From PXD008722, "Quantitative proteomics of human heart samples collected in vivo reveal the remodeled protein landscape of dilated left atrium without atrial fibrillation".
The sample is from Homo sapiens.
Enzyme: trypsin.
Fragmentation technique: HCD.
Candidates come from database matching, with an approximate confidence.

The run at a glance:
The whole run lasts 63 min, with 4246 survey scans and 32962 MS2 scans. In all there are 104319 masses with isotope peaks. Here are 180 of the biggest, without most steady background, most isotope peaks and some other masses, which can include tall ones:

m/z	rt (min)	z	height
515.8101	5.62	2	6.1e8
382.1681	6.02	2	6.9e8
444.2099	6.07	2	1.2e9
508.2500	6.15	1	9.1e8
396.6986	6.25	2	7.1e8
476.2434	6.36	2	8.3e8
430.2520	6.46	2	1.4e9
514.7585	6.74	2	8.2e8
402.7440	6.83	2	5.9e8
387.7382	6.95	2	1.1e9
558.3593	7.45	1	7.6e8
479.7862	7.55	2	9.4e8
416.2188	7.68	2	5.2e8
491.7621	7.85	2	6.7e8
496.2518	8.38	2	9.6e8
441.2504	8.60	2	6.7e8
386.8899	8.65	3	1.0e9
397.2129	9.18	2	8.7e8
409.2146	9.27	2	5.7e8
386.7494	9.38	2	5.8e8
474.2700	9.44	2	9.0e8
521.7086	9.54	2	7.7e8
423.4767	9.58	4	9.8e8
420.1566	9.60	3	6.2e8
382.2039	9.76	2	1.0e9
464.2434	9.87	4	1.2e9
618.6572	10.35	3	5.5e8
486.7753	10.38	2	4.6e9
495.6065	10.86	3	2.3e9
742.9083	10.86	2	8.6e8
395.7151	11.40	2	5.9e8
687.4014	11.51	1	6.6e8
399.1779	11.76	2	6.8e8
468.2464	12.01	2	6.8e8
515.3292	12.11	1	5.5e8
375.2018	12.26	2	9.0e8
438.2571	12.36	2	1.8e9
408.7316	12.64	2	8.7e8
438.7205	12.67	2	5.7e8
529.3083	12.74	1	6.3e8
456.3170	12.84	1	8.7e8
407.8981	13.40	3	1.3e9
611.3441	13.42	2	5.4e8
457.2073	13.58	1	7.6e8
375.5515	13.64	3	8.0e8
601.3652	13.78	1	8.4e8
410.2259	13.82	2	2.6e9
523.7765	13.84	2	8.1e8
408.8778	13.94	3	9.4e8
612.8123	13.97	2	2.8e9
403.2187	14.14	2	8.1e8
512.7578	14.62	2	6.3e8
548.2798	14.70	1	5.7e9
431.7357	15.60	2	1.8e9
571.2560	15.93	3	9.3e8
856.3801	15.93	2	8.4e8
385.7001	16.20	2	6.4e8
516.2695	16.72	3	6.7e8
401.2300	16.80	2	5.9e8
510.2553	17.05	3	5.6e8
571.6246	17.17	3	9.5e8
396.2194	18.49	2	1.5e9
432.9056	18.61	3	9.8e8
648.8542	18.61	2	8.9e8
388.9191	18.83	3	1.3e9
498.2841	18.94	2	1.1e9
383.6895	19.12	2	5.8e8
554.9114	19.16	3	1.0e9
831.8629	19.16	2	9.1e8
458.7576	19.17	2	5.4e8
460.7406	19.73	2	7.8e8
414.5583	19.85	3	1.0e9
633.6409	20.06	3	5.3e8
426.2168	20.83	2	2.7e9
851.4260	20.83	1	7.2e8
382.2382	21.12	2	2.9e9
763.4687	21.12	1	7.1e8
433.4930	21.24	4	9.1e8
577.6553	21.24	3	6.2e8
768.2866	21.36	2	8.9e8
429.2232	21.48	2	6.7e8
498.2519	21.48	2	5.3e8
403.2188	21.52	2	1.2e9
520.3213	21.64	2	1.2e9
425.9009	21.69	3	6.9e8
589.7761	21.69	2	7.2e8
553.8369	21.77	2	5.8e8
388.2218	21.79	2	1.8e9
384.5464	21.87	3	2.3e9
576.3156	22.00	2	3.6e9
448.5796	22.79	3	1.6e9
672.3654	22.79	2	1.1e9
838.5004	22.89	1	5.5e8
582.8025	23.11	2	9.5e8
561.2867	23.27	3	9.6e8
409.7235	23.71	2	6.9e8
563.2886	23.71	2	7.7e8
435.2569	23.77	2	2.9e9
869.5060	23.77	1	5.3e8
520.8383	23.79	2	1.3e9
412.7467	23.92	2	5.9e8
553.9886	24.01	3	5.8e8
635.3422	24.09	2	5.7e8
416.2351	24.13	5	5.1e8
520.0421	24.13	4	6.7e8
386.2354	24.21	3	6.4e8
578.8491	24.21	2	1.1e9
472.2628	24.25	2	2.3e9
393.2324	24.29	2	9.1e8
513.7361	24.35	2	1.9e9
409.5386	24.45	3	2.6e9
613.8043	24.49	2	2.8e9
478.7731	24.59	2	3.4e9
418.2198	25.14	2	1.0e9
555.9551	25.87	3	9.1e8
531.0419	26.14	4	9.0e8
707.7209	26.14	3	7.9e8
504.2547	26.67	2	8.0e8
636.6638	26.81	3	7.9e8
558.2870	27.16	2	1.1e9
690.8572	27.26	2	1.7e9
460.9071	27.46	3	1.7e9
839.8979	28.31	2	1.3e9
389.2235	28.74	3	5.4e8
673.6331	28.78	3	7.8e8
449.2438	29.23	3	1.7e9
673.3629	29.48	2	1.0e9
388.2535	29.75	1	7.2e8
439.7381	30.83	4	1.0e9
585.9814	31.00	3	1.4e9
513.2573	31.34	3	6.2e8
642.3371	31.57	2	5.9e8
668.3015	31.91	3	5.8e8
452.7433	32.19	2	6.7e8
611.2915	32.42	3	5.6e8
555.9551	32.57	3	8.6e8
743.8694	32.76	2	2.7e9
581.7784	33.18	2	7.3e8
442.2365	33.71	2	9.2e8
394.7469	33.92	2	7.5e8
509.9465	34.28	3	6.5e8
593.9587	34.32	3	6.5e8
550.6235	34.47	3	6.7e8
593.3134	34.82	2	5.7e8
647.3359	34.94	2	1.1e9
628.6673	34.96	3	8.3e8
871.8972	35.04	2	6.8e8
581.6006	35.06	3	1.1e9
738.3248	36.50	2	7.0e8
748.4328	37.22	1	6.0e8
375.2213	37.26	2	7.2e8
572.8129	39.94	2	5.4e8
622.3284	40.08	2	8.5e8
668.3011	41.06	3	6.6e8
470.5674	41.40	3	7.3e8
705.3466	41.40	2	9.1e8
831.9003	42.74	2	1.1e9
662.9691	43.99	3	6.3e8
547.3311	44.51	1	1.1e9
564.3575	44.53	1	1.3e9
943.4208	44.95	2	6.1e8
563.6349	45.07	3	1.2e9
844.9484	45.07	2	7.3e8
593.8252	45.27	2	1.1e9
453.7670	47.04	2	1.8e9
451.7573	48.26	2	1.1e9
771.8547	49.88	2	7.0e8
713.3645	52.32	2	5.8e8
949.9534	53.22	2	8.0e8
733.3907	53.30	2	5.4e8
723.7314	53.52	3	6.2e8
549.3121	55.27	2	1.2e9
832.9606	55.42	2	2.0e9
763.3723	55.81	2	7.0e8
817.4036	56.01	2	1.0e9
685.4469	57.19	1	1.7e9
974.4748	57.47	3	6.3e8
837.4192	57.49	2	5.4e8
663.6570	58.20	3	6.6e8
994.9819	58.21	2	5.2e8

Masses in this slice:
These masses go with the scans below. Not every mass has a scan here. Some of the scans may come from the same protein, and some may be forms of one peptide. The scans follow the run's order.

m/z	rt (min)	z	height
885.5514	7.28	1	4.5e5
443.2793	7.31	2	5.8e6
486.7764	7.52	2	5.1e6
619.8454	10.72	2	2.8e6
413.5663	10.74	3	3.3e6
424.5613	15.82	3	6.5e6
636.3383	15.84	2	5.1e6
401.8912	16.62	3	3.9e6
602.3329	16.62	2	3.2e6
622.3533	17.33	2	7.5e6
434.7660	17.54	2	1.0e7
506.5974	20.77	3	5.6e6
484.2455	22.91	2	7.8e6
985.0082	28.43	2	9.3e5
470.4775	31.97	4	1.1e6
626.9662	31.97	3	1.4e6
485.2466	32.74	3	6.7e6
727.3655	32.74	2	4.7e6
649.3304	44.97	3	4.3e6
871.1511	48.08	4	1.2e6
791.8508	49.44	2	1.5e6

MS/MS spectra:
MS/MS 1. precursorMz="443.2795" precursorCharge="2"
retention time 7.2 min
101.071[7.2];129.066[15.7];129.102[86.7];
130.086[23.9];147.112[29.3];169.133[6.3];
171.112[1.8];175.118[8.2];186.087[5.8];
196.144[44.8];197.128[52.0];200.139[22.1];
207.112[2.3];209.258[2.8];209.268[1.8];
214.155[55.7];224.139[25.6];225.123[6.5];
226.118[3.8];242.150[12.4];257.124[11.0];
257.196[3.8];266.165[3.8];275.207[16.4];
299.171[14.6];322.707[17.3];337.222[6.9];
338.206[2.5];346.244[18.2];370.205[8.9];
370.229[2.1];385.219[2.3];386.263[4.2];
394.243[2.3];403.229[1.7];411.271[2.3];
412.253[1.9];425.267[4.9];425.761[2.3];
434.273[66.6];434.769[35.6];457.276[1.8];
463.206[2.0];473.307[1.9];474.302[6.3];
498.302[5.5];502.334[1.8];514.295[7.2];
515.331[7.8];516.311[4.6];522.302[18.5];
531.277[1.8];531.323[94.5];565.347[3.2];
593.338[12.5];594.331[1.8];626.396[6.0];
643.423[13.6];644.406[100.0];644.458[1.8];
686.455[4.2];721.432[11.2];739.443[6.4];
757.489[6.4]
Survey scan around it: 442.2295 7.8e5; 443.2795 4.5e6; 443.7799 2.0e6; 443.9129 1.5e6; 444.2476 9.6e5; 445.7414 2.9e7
Candidate peptides:
#1 QIIGQAKK [99%]
Protein: Cytochrome c oxidase subunit NDUFA4 (NDUFA4, O00483)
Fragment ions: a1 101.07, y1-18 129.10, y1-17 130.09, y1 147.11, internal-IG 171.11, internal-GQ 186.09, internal-AK 200.14, a2 214.16, b2-18 224.14, b2-17 225.12, b2 242.15, internal-GQA 257.12, y2-18 257.20, y5^2+ 266.17, y2 275.21, internal-IGQ 299.17, y6^2+ 322.71, b3-18 337.22, b3-17 338.21, y3 346.24, internal-IGQA 370.21, b7^2+ 370.23, internal-GQAK 385.22, b4-18 394.24, b4 412.25, parent-18^2+ 434.27, parent-17^2+ 434.77, y4-17 457.28, y4 474.30, y5-17 514.30, b5-18 522.30, y5 531.32, b6-18 593.34, y6 644.41, b7-18 721.43, b7 739.44, y7 757.49

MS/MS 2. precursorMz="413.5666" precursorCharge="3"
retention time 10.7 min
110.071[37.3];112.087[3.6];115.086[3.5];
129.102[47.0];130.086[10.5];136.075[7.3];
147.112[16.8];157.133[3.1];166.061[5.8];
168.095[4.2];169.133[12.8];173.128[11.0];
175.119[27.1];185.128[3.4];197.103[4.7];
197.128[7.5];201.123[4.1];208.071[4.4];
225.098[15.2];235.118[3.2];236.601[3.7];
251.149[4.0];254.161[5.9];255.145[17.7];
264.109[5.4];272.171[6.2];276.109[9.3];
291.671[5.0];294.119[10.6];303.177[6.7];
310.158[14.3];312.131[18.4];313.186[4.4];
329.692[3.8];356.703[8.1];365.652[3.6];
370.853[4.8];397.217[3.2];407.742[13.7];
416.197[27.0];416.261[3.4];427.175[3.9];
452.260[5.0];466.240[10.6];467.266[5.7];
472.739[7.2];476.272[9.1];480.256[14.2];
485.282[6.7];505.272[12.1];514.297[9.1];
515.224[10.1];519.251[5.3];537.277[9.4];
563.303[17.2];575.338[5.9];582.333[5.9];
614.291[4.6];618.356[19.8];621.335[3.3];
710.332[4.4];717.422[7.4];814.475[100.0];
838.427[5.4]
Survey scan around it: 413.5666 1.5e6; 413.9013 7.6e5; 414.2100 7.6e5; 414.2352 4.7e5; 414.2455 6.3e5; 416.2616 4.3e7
Candidate peptides:
#1 LSSHPVLSKDR [99%]
Protein: Sorting nexin-5 (SNX5, Q9Y5X3)
Fragment ions: imm(H) 110.07, imm(R-17) 112.09, a2 173.13, y1 175.12, b2 201.12, internal-SSH-18 294.12, internal-SSH 312.13, y7^2+ 407.74, y8-18^2+ 467.27, y8^2+ 476.27, y4 505.27, y10^2+ 563.30, y5 618.36, b6 621.34, y6 717.42, y7 814.48

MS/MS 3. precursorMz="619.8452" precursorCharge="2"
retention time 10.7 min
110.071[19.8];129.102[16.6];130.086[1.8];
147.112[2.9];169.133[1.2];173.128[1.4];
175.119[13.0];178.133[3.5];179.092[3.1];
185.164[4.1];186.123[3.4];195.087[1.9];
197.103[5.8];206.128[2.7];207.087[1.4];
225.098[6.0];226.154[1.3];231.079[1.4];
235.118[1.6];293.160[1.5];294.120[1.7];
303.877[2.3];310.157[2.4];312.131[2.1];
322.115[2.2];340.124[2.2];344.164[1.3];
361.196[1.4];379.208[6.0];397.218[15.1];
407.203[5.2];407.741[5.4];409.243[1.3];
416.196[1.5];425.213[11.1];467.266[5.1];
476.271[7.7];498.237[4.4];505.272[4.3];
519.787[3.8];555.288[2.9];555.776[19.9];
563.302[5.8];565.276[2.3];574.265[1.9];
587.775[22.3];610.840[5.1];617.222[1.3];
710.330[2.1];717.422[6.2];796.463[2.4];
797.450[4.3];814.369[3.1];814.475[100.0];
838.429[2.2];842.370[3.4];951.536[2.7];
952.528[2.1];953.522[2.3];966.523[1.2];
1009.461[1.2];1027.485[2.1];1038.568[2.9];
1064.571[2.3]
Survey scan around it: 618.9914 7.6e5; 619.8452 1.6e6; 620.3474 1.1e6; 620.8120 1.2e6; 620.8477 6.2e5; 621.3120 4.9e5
The same neutral mass as scan 2, in a different charge state and at about the same time. The peaks in common include that scan's y1, y4, y6, y7, y7^2+, y8^2+ and y10^2+.
Candidate peptides:
#1 LSSHPVLSKDR [99%]
Protein: Sorting nexin-5 (SNX5, Q9Y5X3)
Fragment ions: imm(H) 110.07, a2 173.13, y1 175.12, internal-SH-28 197.10, internal-SH-18 207.09, internal-SH 225.10, internal-HP 235.12, internal-SSH-18 294.12, internal-SSH 312.13, a4 397.22, b4-18 407.20, y7^2+ 407.74, b4 425.21, y8-18^2+ 467.27, y8^2+ 476.27, y4 505.27, y9^2+ 519.79, y10^2+ 563.30, parent-18^2+ 610.84, y6 717.42, y7-18 796.46, y7-17 797.45, y7 814.48, y8 951.54, y9 1038.57, b10 1064.57

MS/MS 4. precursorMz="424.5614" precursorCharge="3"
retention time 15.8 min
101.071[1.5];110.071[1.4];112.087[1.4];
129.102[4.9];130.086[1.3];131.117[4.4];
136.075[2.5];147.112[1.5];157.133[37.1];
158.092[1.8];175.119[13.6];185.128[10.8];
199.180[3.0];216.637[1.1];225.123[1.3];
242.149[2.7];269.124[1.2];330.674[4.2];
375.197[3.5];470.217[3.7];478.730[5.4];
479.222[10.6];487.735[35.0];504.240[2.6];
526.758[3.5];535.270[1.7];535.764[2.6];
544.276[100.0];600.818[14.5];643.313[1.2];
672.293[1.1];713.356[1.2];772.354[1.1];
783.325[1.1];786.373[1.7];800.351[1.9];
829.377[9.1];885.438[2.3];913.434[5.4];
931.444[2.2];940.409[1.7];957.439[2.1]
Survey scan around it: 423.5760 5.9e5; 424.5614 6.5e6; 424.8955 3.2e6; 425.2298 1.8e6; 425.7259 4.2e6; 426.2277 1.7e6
Candidate peptides:
#1 ALLQGEREAER [99%]
Protein: Pleckstrin homology-like domain family B member 1 (PHLDB1, Q86UU1)
Fragment ions: imm(Q) 101.07, imm(R-17) 112.09, a2 157.13, y1-17 158.09, y1 175.12, b2 185.13, internal-LQ 242.15, y5^2+ 330.67, y3 375.20, y8-18^2+ 478.73, y8-17^2+ 479.22, y8^2+ 487.74, y4 504.24, y9-18^2+ 535.27, y9-17^2+ 535.76, y9^2+ 544.28, y10^2+ 600.82, y5-17 643.31, y6-17 772.35, y7-17 829.38, y8-17 957.44

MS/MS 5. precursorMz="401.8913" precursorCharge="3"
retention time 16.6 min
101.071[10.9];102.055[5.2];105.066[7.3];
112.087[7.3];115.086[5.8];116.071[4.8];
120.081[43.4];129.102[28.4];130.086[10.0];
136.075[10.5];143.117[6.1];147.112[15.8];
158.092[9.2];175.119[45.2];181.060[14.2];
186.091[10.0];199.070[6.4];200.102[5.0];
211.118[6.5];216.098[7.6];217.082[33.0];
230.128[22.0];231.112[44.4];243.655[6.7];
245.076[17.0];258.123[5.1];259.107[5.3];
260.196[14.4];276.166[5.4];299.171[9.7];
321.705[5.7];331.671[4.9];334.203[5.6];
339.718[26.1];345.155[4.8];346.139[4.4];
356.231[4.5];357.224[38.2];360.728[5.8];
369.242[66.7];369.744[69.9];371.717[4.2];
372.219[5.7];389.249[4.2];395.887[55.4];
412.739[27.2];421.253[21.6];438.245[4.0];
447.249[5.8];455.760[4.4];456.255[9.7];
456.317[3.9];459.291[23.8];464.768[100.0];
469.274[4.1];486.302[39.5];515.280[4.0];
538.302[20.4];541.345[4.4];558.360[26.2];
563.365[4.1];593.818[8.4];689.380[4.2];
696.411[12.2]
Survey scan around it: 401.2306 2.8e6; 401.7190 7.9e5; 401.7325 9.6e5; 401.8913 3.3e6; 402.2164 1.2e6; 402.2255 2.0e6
Candidate peptides:
#1 QFSQARPLTR [99%]
Protein: Pleckstrin homology-like domain family B member 1 (PHLDB1, Q86UU1)
Fragment ions: a1 101.07, imm(R-17) 112.09, imm(F) 120.08, y1-17 158.09, y1 175.12, internal-QA 200.10, internal-SQ 216.10, y4^2+ 243.66, b2-18 258.12, b2-17 259.11, y2 276.17, y5^2+ 321.71, b3-18 345.16, b3-17 346.14, y6^2+ 357.22, y3-17 372.22, y3 389.25, parent-18^3+ 395.89, y7-17^2+ 412.74, y7^2+ 421.25, y8-18^2+ 455.76, y8-17^2+ 456.26, y8^2+ 464.77, y4-17 469.27, y4 486.30, b9^2+ 515.28, y9^2+ 538.30, y6-17 696.41

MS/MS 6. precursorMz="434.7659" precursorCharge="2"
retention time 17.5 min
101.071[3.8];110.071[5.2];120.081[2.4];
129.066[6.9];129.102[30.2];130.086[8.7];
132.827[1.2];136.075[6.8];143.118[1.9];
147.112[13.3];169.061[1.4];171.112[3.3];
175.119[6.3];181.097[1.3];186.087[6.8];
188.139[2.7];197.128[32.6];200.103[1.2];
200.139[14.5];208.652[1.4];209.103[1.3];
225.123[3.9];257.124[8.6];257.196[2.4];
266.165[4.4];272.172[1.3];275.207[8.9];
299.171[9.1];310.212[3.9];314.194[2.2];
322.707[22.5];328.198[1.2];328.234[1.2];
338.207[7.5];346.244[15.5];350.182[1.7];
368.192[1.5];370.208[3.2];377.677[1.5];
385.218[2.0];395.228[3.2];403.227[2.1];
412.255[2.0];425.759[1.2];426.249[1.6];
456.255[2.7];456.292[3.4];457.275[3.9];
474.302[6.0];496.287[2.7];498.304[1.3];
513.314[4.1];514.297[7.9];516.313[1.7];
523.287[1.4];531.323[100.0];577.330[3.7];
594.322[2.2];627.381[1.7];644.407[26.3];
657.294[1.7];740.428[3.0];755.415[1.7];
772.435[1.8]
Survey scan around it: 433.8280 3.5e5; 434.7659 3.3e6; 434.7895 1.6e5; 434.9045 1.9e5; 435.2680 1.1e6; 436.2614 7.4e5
Against scan 1, this peptide measures about 17.03 Da lighter. The peaks in common include that scan's y1, y2, y3, y4, y5, y5^2+, y6 and y6^2+. Shifted by that mass: scan 1's b2 to 225.12, b4 to 395.23.
Candidate peptides:
#1 [Gln->pyro-Glu]-QIIGQAKK [99%]
Protein: Cytochrome c oxidase subunit NDUFA4 (NDUFA4, O00483)
Fragment ions: imm(Q) 101.07, y1-18 129.10, y1-17 130.09, internal-IG-28 143.12, y1 147.11, internal-IG 171.11, internal-GQ 186.09, a2 197.13, internal-QA 200.10, internal-AK 200.14, b2 225.12, internal-GQA 257.12, y2-18 257.20, y5^2+ 266.17, y2 275.21, internal-IGQ 299.17, a3 310.21, y6-17^2+ 314.19, y6^2+ 322.71, internal-QAK 328.20, y3-18 328.23, b3 338.21, y3 346.24, internal-IGQA 370.21, internal-GQAK 385.22, b4 395.23, internal-IIGQ 412.26, parent-18^2+ 425.76, parent-17^2+ 426.25, y4-18 456.29, y4-17 457.28, y4 474.30, y5-17 514.30, b5 523.29, y5 531.32, b6 594.32, y6-17 627.38, y6 644.41

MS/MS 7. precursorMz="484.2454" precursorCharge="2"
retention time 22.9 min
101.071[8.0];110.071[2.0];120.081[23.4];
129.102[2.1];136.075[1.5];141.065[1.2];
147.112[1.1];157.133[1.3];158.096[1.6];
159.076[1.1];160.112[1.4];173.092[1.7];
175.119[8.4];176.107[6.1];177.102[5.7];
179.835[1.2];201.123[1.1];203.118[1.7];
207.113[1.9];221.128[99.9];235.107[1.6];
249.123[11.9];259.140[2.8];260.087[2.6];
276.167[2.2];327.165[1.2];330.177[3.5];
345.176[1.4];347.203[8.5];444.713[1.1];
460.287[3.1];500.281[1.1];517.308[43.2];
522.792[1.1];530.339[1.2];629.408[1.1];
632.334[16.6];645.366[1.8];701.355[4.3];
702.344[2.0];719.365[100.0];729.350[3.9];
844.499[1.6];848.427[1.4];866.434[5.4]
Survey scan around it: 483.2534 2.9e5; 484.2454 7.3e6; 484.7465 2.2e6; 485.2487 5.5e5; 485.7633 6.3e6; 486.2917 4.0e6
Candidate peptides:
#1 TFSDGLATR [99%]
Protein: Pleckstrin homology-like domain family B member 1 (PHLDB1, Q86UU1)
Fragment ions: imm(F) 120.08, internal-AT 173.09, y1 175.12, internal-FS-28 207.11, a2 221.13, internal-FS 235.11, b2 249.12, y2-17 259.14, internal-SDG 260.09, y2 276.17, y3-17 330.18, y3 347.20, y4 460.29, y5-17 500.28, y5 517.31, y6 632.33, y7-18 701.36, y7-17 702.34, y7 719.37, y8-18 848.43, y8 866.43

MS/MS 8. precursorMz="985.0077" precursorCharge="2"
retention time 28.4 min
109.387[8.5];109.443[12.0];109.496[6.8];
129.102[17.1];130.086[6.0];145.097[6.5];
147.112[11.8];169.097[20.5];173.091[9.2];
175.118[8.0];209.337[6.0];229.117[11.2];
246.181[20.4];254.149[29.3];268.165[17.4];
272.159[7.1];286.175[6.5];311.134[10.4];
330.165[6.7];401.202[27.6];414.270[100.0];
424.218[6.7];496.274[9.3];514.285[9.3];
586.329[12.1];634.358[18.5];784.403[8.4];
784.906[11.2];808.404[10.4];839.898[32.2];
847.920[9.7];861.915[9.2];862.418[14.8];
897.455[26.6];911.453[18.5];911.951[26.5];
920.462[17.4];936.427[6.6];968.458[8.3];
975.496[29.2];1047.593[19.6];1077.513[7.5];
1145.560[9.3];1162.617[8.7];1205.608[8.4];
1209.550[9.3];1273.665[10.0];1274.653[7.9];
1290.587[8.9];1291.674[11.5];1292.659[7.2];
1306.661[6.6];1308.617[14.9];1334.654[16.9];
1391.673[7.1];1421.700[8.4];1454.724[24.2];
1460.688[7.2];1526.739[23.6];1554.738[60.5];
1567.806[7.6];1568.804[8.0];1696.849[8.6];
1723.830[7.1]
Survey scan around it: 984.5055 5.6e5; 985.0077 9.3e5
Candidate peptides:
#1 ATVELYEDRKEGYPAVK with an M+1 precursor [99%]
Protein: [Pyruvate dehydrogenase (acetyl-transferring)] kinase isozyme 3, mitochondrial (PDK3, Q15120)
Fragment ions: y1-18 129.10, y1-17 130.09, a2 145.10, y1 147.11, internal-PA 169.10, b2 173.09, internal-VE 229.12, y2 246.18, b3-18 254.15, internal-PAV 268.17, b3 272.16, internal-TVE 330.17, b4 401.20, y4 414.27, b5-18 496.27, b5 514.29, y6 634.36, y13^2+ 784.40, y13^2+ isotope 784.91, b15^2+ 861.92, b15^2+ isotope 862.42, b16^2+ 911.45, b16^2+ isotope 911.95, parent-18^2+ 975.50, y9 1047.59, b9 1077.51, y10 1162.62, b10 1205.61, a11 1306.66, b11 1334.65, b12 1391.67, y12 1454.72, a13 1526.74, b13 1554.74, y13 1567.81, y13 isotope 1568.80, y14 1696.85

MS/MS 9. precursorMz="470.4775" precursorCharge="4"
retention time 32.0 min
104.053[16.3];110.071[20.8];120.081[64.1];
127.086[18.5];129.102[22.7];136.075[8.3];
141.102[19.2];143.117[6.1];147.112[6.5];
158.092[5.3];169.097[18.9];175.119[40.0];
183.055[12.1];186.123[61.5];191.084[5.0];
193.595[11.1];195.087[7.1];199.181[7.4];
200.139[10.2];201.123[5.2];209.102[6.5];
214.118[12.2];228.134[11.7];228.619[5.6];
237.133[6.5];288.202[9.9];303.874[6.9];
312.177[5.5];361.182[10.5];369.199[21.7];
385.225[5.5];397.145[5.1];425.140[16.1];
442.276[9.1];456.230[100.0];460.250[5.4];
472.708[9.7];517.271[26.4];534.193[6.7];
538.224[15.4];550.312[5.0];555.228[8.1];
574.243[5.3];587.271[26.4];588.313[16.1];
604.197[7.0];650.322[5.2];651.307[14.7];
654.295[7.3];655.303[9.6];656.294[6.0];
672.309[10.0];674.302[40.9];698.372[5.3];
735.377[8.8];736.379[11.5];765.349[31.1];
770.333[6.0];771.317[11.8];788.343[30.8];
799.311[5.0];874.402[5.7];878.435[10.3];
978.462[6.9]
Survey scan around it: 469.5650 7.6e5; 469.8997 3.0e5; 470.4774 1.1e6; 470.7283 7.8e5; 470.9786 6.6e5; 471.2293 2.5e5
Candidate peptides:
#1 NVDDGHIININSMSGHR [99%]
Protein: Dehydrogenase/reductase SDR family member 11 (DHRS11, Q6UWP2)
Fragment ions: imm(M) 104.05, imm(H) 110.07, y1-17 158.09, y1 175.12, a2 186.12, internal-GH 195.09, internal-IN-28 200.14, b2 214.12, internal-IN 228.13, y4^2+ 228.62, y2 312.18, y3 369.20, internal-DDGH 425.14, y4 456.23, y5 587.27, y6-18 656.29, y6 674.30, y7-18 770.33, y7-17 771.32, y7 788.34, b9 978.46

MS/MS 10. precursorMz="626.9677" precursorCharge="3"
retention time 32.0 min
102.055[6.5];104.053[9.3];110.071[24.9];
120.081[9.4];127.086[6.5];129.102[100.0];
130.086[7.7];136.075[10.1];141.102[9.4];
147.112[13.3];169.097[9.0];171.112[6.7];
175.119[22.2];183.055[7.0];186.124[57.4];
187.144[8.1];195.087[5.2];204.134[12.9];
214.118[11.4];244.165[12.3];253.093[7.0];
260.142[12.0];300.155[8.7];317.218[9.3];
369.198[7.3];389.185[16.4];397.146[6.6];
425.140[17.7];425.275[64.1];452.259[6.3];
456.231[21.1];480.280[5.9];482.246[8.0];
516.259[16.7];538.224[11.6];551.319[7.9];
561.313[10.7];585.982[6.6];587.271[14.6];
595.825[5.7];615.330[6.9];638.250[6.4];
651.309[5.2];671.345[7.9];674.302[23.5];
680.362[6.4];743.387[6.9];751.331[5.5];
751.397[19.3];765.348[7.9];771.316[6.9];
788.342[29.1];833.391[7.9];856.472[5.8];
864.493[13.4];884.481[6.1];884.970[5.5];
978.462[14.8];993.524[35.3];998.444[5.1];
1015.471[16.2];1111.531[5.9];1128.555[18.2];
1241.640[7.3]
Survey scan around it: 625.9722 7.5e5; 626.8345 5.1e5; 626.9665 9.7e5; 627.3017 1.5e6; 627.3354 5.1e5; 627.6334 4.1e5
Same neutral mass as scan 9, in a different charge state and at about the same time. The peaks in common include scan 9's b2, b9, y1, y3, y4, y5, y6 and y7.
Candidate peptides:
#1 NVDDGHIININSMSGHR [99%]
Protein: Dehydrogenase/reductase SDR family member 11 (DHRS11, Q6UWP2)
Fragment ions: imm(M) 104.05, imm(H) 110.07, y1 175.12, a2 186.12, b2 214.12, y3 369.20, internal-DDGH 425.14, y4 456.23, y5 587.27, b6 638.25, y6 674.30, b7 751.33, y7-17 771.32, y7 788.34, y15^2+ 833.39, b9 978.46, y9-17 998.44, y9 1015.47, y10-17 1111.53, y10 1128.56, y11 1241.64
Probably co-isolated: VAEVLQVPPM[Oxidation]R, 2+, precursor 627.85. Ions: b2 171.11, b3 300.16, y4 516.26, y5 615.33, y6 743.39, y7 856.47

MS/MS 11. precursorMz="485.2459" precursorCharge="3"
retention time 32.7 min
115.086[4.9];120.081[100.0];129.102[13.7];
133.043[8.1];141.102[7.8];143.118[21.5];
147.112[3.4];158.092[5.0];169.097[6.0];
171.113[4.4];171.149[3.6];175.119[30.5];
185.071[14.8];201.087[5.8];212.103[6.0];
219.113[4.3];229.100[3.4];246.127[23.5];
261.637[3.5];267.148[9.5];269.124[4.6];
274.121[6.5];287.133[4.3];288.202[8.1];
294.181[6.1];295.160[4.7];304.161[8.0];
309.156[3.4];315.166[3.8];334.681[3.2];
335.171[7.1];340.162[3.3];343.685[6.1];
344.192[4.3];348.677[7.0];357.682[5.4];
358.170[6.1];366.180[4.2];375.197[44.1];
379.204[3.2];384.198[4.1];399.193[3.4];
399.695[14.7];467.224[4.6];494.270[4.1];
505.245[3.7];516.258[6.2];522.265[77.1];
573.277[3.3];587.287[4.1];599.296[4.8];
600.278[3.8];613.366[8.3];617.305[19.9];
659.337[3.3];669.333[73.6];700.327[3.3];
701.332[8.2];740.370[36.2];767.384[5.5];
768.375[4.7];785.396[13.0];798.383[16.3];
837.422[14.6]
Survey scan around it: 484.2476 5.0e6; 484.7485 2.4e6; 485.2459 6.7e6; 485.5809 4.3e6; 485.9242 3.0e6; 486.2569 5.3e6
Candidate peptides:
#1 C[Carbamidomethyl]LKNTPAFFAER [99%]
Protein: Annexin A11 (ANXA11, P50995)
Fragment ions: imm(F) 120.08, a1 133.04, internal-PA-28 141.10, y1-17 158.09, internal-PA 169.10, y1 175.12, internal-AE 201.09, internal-AF 219.11, a2 246.13, y4^2+ 261.64, b2 274.12, y2-17 287.13, y2 304.16, b5^2+ 309.16, y5^2+ 335.17, internal-KNT 344.19, b6-18^2+ 348.68, b6^2+ 357.68, y3-17 358.17, internal-AFF 366.18, y3 375.20, b7-18^2+ 384.20, b4 516.26, y4 522.27, b5-18 599.30, b5-17 600.28, b5 617.31, y5 669.33, y6 740.37, b7-18 767.38, b7-17 768.38, b7 785.40, y7 837.42

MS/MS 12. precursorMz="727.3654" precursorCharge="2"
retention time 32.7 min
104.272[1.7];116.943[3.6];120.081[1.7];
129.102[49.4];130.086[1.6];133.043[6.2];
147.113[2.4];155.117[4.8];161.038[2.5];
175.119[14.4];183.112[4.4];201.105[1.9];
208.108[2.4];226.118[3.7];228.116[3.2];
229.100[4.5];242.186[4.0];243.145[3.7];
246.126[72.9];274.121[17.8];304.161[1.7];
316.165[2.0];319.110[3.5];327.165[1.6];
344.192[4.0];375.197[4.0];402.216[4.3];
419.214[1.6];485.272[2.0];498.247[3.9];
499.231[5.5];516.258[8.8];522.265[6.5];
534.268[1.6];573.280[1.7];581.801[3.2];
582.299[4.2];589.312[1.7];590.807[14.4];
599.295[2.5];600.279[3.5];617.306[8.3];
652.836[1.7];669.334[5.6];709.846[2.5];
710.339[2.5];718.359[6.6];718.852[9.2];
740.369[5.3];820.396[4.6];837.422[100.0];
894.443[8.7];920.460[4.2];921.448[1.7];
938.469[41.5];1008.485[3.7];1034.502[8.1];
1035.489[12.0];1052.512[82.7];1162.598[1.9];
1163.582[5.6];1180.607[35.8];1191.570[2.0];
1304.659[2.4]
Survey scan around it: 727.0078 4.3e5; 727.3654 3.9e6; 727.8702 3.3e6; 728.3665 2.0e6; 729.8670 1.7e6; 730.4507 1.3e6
The same neutral mass as scan 11, at another charge and at about the same time. The peaks in common include scan 11's b5, y1, y2, y3, y4, y5, y6 and y7.
Candidate peptides:
#1 C[Carbamidomethyl]LKNTPAFFAER [99%]
Protein: Annexin A11 (ANXA11, P50995)
Fragment ions: imm(F) 120.08, a1 133.04, y1 175.12, internal-LK 242.19, internal-KN 243.15, a2 246.13, b2 274.12, y2 304.16, internal-PAF 316.17, internal-KNT 344.19, y3 375.20, b3 402.22, y7^2+ 419.21, b4-18 498.25, b4-17 499.23, b4 516.26, y4 522.27, internal-PAFFA 534.27, y10-18^2+ 581.80, y10-17^2+ 582.30, a5 589.31, y10^2+ 590.81, b5-18 599.30, b5-17 600.28, b5 617.31, y5 669.33, parent-18^2+ 718.36, parent-17^2+ 718.85, y6 740.37, y7-17 820.40, y7 837.42, y8-18 920.46, y8-17 921.45, y8 938.47, y9-18 1034.50, y9-17 1035.49, y9 1052.51, y10-18 1162.60, y10-17 1163.58, y10 1180.61

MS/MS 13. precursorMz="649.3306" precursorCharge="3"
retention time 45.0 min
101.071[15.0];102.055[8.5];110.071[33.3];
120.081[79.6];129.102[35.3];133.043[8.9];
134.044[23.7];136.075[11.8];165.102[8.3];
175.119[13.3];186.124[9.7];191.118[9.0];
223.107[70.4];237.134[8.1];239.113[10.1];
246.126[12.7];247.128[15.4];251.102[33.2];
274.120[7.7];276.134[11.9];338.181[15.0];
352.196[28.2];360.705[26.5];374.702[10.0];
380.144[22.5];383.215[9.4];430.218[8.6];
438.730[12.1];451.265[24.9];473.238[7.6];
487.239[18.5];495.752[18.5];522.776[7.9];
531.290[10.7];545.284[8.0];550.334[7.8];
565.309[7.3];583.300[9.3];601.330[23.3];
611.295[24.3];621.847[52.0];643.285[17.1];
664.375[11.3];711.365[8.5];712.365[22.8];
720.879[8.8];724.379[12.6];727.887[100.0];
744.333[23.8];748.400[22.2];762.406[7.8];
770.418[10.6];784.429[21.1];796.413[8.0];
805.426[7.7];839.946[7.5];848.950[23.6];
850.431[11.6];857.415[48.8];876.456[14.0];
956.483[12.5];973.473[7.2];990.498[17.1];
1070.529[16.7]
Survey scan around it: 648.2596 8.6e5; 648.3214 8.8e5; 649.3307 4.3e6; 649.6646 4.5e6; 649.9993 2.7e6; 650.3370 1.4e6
Candidate peptides:
#1 KSKDAAFQNVLTHVC[Carbamidomethyl]LD [99%]
Protein: Outer mitochondrial transmembrane helix translocase (ATAD1, Q8NBU5)
Fragment ions: imm(Q) 101.07, imm(H) 110.07, imm(F) 120.08, imm(C(cam)) 133.04, y1 134.04, y2 247.13, internal-THV 338.18, internal-LTH 352.20, b7^2+ 374.70, b8-17^2+ 430.22, b8^2+ 438.73, internal-VLTH 451.27, b9-17^2+ 487.24, b9^2+ 495.75, b10^2+ 545.28, b6 601.33, y5 643.29, b13-17^2+ 712.37, b13^2+ 720.88, y6 744.33, b7 748.40, b14^2+ 770.42, b15^2+ 850.43, y7 857.42, b8 876.46, y8 956.48, b9-17 973.47, b9 990.50, y9 1070.53

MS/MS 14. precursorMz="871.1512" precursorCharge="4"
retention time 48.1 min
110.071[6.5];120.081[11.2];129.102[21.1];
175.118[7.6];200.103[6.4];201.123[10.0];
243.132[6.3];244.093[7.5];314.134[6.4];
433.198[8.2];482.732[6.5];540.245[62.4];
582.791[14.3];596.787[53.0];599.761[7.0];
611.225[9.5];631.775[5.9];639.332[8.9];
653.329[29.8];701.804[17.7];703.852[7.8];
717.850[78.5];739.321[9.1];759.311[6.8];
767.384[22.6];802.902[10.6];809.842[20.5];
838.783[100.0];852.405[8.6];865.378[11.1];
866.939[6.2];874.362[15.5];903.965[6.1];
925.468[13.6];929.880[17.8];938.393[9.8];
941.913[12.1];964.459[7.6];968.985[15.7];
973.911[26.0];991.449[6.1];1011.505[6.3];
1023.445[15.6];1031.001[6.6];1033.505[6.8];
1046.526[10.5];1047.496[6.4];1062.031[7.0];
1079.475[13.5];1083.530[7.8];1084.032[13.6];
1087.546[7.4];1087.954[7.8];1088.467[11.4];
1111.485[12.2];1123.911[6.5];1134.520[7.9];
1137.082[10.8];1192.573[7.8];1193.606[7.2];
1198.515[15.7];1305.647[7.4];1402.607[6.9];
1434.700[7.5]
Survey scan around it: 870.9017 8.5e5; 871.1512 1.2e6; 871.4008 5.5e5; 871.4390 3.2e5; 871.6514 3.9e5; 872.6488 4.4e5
Candidate peptides:
#1 NENVDRHVDLLEVAQETDGFSGSDLKEM[Oxidation]C[Carbamidomethyl]R with an M+2 precursor [99%]
Protein: Outer mitochondrial transmembrane helix translocase (ATAD1, Q8NBU5)
Fragment ions: imm(H) 110.07, imm(F) 120.08, y1 175.12, internal-AQ 200.10, internal-LE 243.13, b2 244.09, b7^2+ 433.20, b8^2+ 482.73, b9^2+ 540.25, b10^2+ 596.79, y10^2+ 599.76, y4 611.23, b11^2+ 653.33, y12^2+ 701.80, b12^2+ 717.85, y5 739.32, b13^2+ 767.38, b14^2+ 802.90, y14^2+ 809.84, y6 852.41, b15^2+ 866.94, y15^2+ 874.36, y16-17^2+ 929.88, y16^2+ 938.39, y17-64^2+ 941.91, b8 964.46, y17^2+ 973.91, y18-64^2+ 991.45, y18^2+ 1023.45, b9 1079.48, y9 1111.49, y10-64 1134.52, b10 1192.57, y10 1198.52, b11 1305.65, y12 1402.61, b12 1434.70

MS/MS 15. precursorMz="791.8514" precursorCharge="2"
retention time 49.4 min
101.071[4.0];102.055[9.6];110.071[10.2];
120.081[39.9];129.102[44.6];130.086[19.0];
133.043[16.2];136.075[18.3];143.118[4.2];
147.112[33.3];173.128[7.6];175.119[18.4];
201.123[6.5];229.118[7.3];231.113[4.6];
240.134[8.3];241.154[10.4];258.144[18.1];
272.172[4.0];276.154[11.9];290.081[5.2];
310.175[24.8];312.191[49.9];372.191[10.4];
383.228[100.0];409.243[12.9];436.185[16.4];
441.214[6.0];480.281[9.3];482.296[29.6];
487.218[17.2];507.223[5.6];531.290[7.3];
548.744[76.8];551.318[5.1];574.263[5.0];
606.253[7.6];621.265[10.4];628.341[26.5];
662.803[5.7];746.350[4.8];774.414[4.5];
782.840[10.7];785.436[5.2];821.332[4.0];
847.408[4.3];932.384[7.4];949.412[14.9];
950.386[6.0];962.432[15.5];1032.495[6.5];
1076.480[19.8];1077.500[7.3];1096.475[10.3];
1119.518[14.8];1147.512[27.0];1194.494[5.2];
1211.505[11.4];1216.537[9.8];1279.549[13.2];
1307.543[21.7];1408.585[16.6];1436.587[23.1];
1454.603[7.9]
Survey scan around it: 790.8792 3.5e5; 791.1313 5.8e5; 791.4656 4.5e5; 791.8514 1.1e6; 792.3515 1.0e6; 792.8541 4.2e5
Candidate peptides:
#1 [Gln->pyro-Glu]-QFLDFGRDNAC[Carbamidomethyl]EK [99%]
Protein: [Pyruvate dehydrogenase (acetyl-transferring)] kinase isozyme 3, mitochondrial (PDK3, Q15120)
Fragment ions: imm(Q) 101.07, imm(E) 102.06, imm(F) 120.08, y1-18 129.10, y1-17 130.09, imm(C(cam)) 133.04, y1 147.11, internal-LD-28 201.12, internal-LD 229.12, a2 231.11, y2-18 258.14, y2 276.15, internal-C[Carbamidomethyl]E 290.08, b3 372.19, y3 436.19, b4 487.22, y4 507.22, y9^2+ 548.74, b10^2+ 574.26, y10^2+ 606.25, y5 621.27, y11^2+ 662.80, parent-18^2+ 782.84, b7 847.41, y8-17 932.38, y8 949.41, b8 962.43, b9 1076.48, y9 1096.48, a10 1119.52, b10 1147.51, y10 1211.51, a11 1279.55, b11 1307.54, a12 1408.59, b12 1436.59

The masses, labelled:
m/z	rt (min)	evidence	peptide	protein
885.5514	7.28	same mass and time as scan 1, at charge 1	QIIGQAKK	NDUFA4
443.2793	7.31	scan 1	QIIGQAKK	NDUFA4
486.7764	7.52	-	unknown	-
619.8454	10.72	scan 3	LSSHPVLSKDR	SNX5
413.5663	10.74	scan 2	LSSHPVLSKDR	SNX5
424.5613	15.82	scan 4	ALLQGEREAER	PHLDB1
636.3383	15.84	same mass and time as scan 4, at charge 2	ALLQGEREAER	PHLDB1
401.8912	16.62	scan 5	QFSQARPLTR	PHLDB1
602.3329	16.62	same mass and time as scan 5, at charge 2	QFSQARPLTR	PHLDB1
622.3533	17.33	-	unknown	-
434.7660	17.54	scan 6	[Gln->pyro-Glu]-QIIGQAKK	NDUFA4
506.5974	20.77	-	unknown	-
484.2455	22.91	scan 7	TFSDGLATR	PHLDB1
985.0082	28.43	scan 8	ATVELYEDRKEGYPAVK with an M+1 precursor	PDK3
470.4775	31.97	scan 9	NVDDGHIININSMSGHR	DHRS11
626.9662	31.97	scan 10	NVDDGHIININSMSGHR	DHRS11
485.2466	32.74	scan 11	C[Carbamidomethyl]LKNTPAFFAER	ANXA11
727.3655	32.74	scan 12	C[Carbamidomethyl]LKNTPAFFAER	ANXA11
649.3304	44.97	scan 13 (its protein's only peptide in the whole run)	KSKDAAFQNVLTHVC[Carbamidomethyl]LD	ATAD1 (rests on one peptide)
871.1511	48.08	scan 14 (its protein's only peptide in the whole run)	NENVDRHVDLLEVAQETDGFSGSDLKEM[Oxidation]C[Carbamidomethyl]R with an M+2 precursor	ATAD1 (rests on one peptide)
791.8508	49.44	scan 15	[Gln->pyro-Glu]-QFLDFGRDNAC[Carbamidomethyl]EK	PDK3

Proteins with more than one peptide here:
- Scans 4, 5 and 7: 3 peptides of Pleckstrin homology-like domain family B member 1 (PHLDB1, Q86UU1). These scans cover residues 428-436, 753-763 and 1215-1224 of its 1377 residues.
- Scans 8 and 15: 2 peptides of [Pyruvate dehydrogenase (acetyl-transferring)] kinase isozyme 3, mitochondrial (PDK3, Q15120). These scans cover residues 31-43 and 255-271 of its 406 residues.
- Scans 13 and 14: 2 peptides of Outer mitochondrial transmembrane helix translocase (ATAD1, Q8NBU5). These scans cover residues 275-304 and 345-361 of its 361 residues.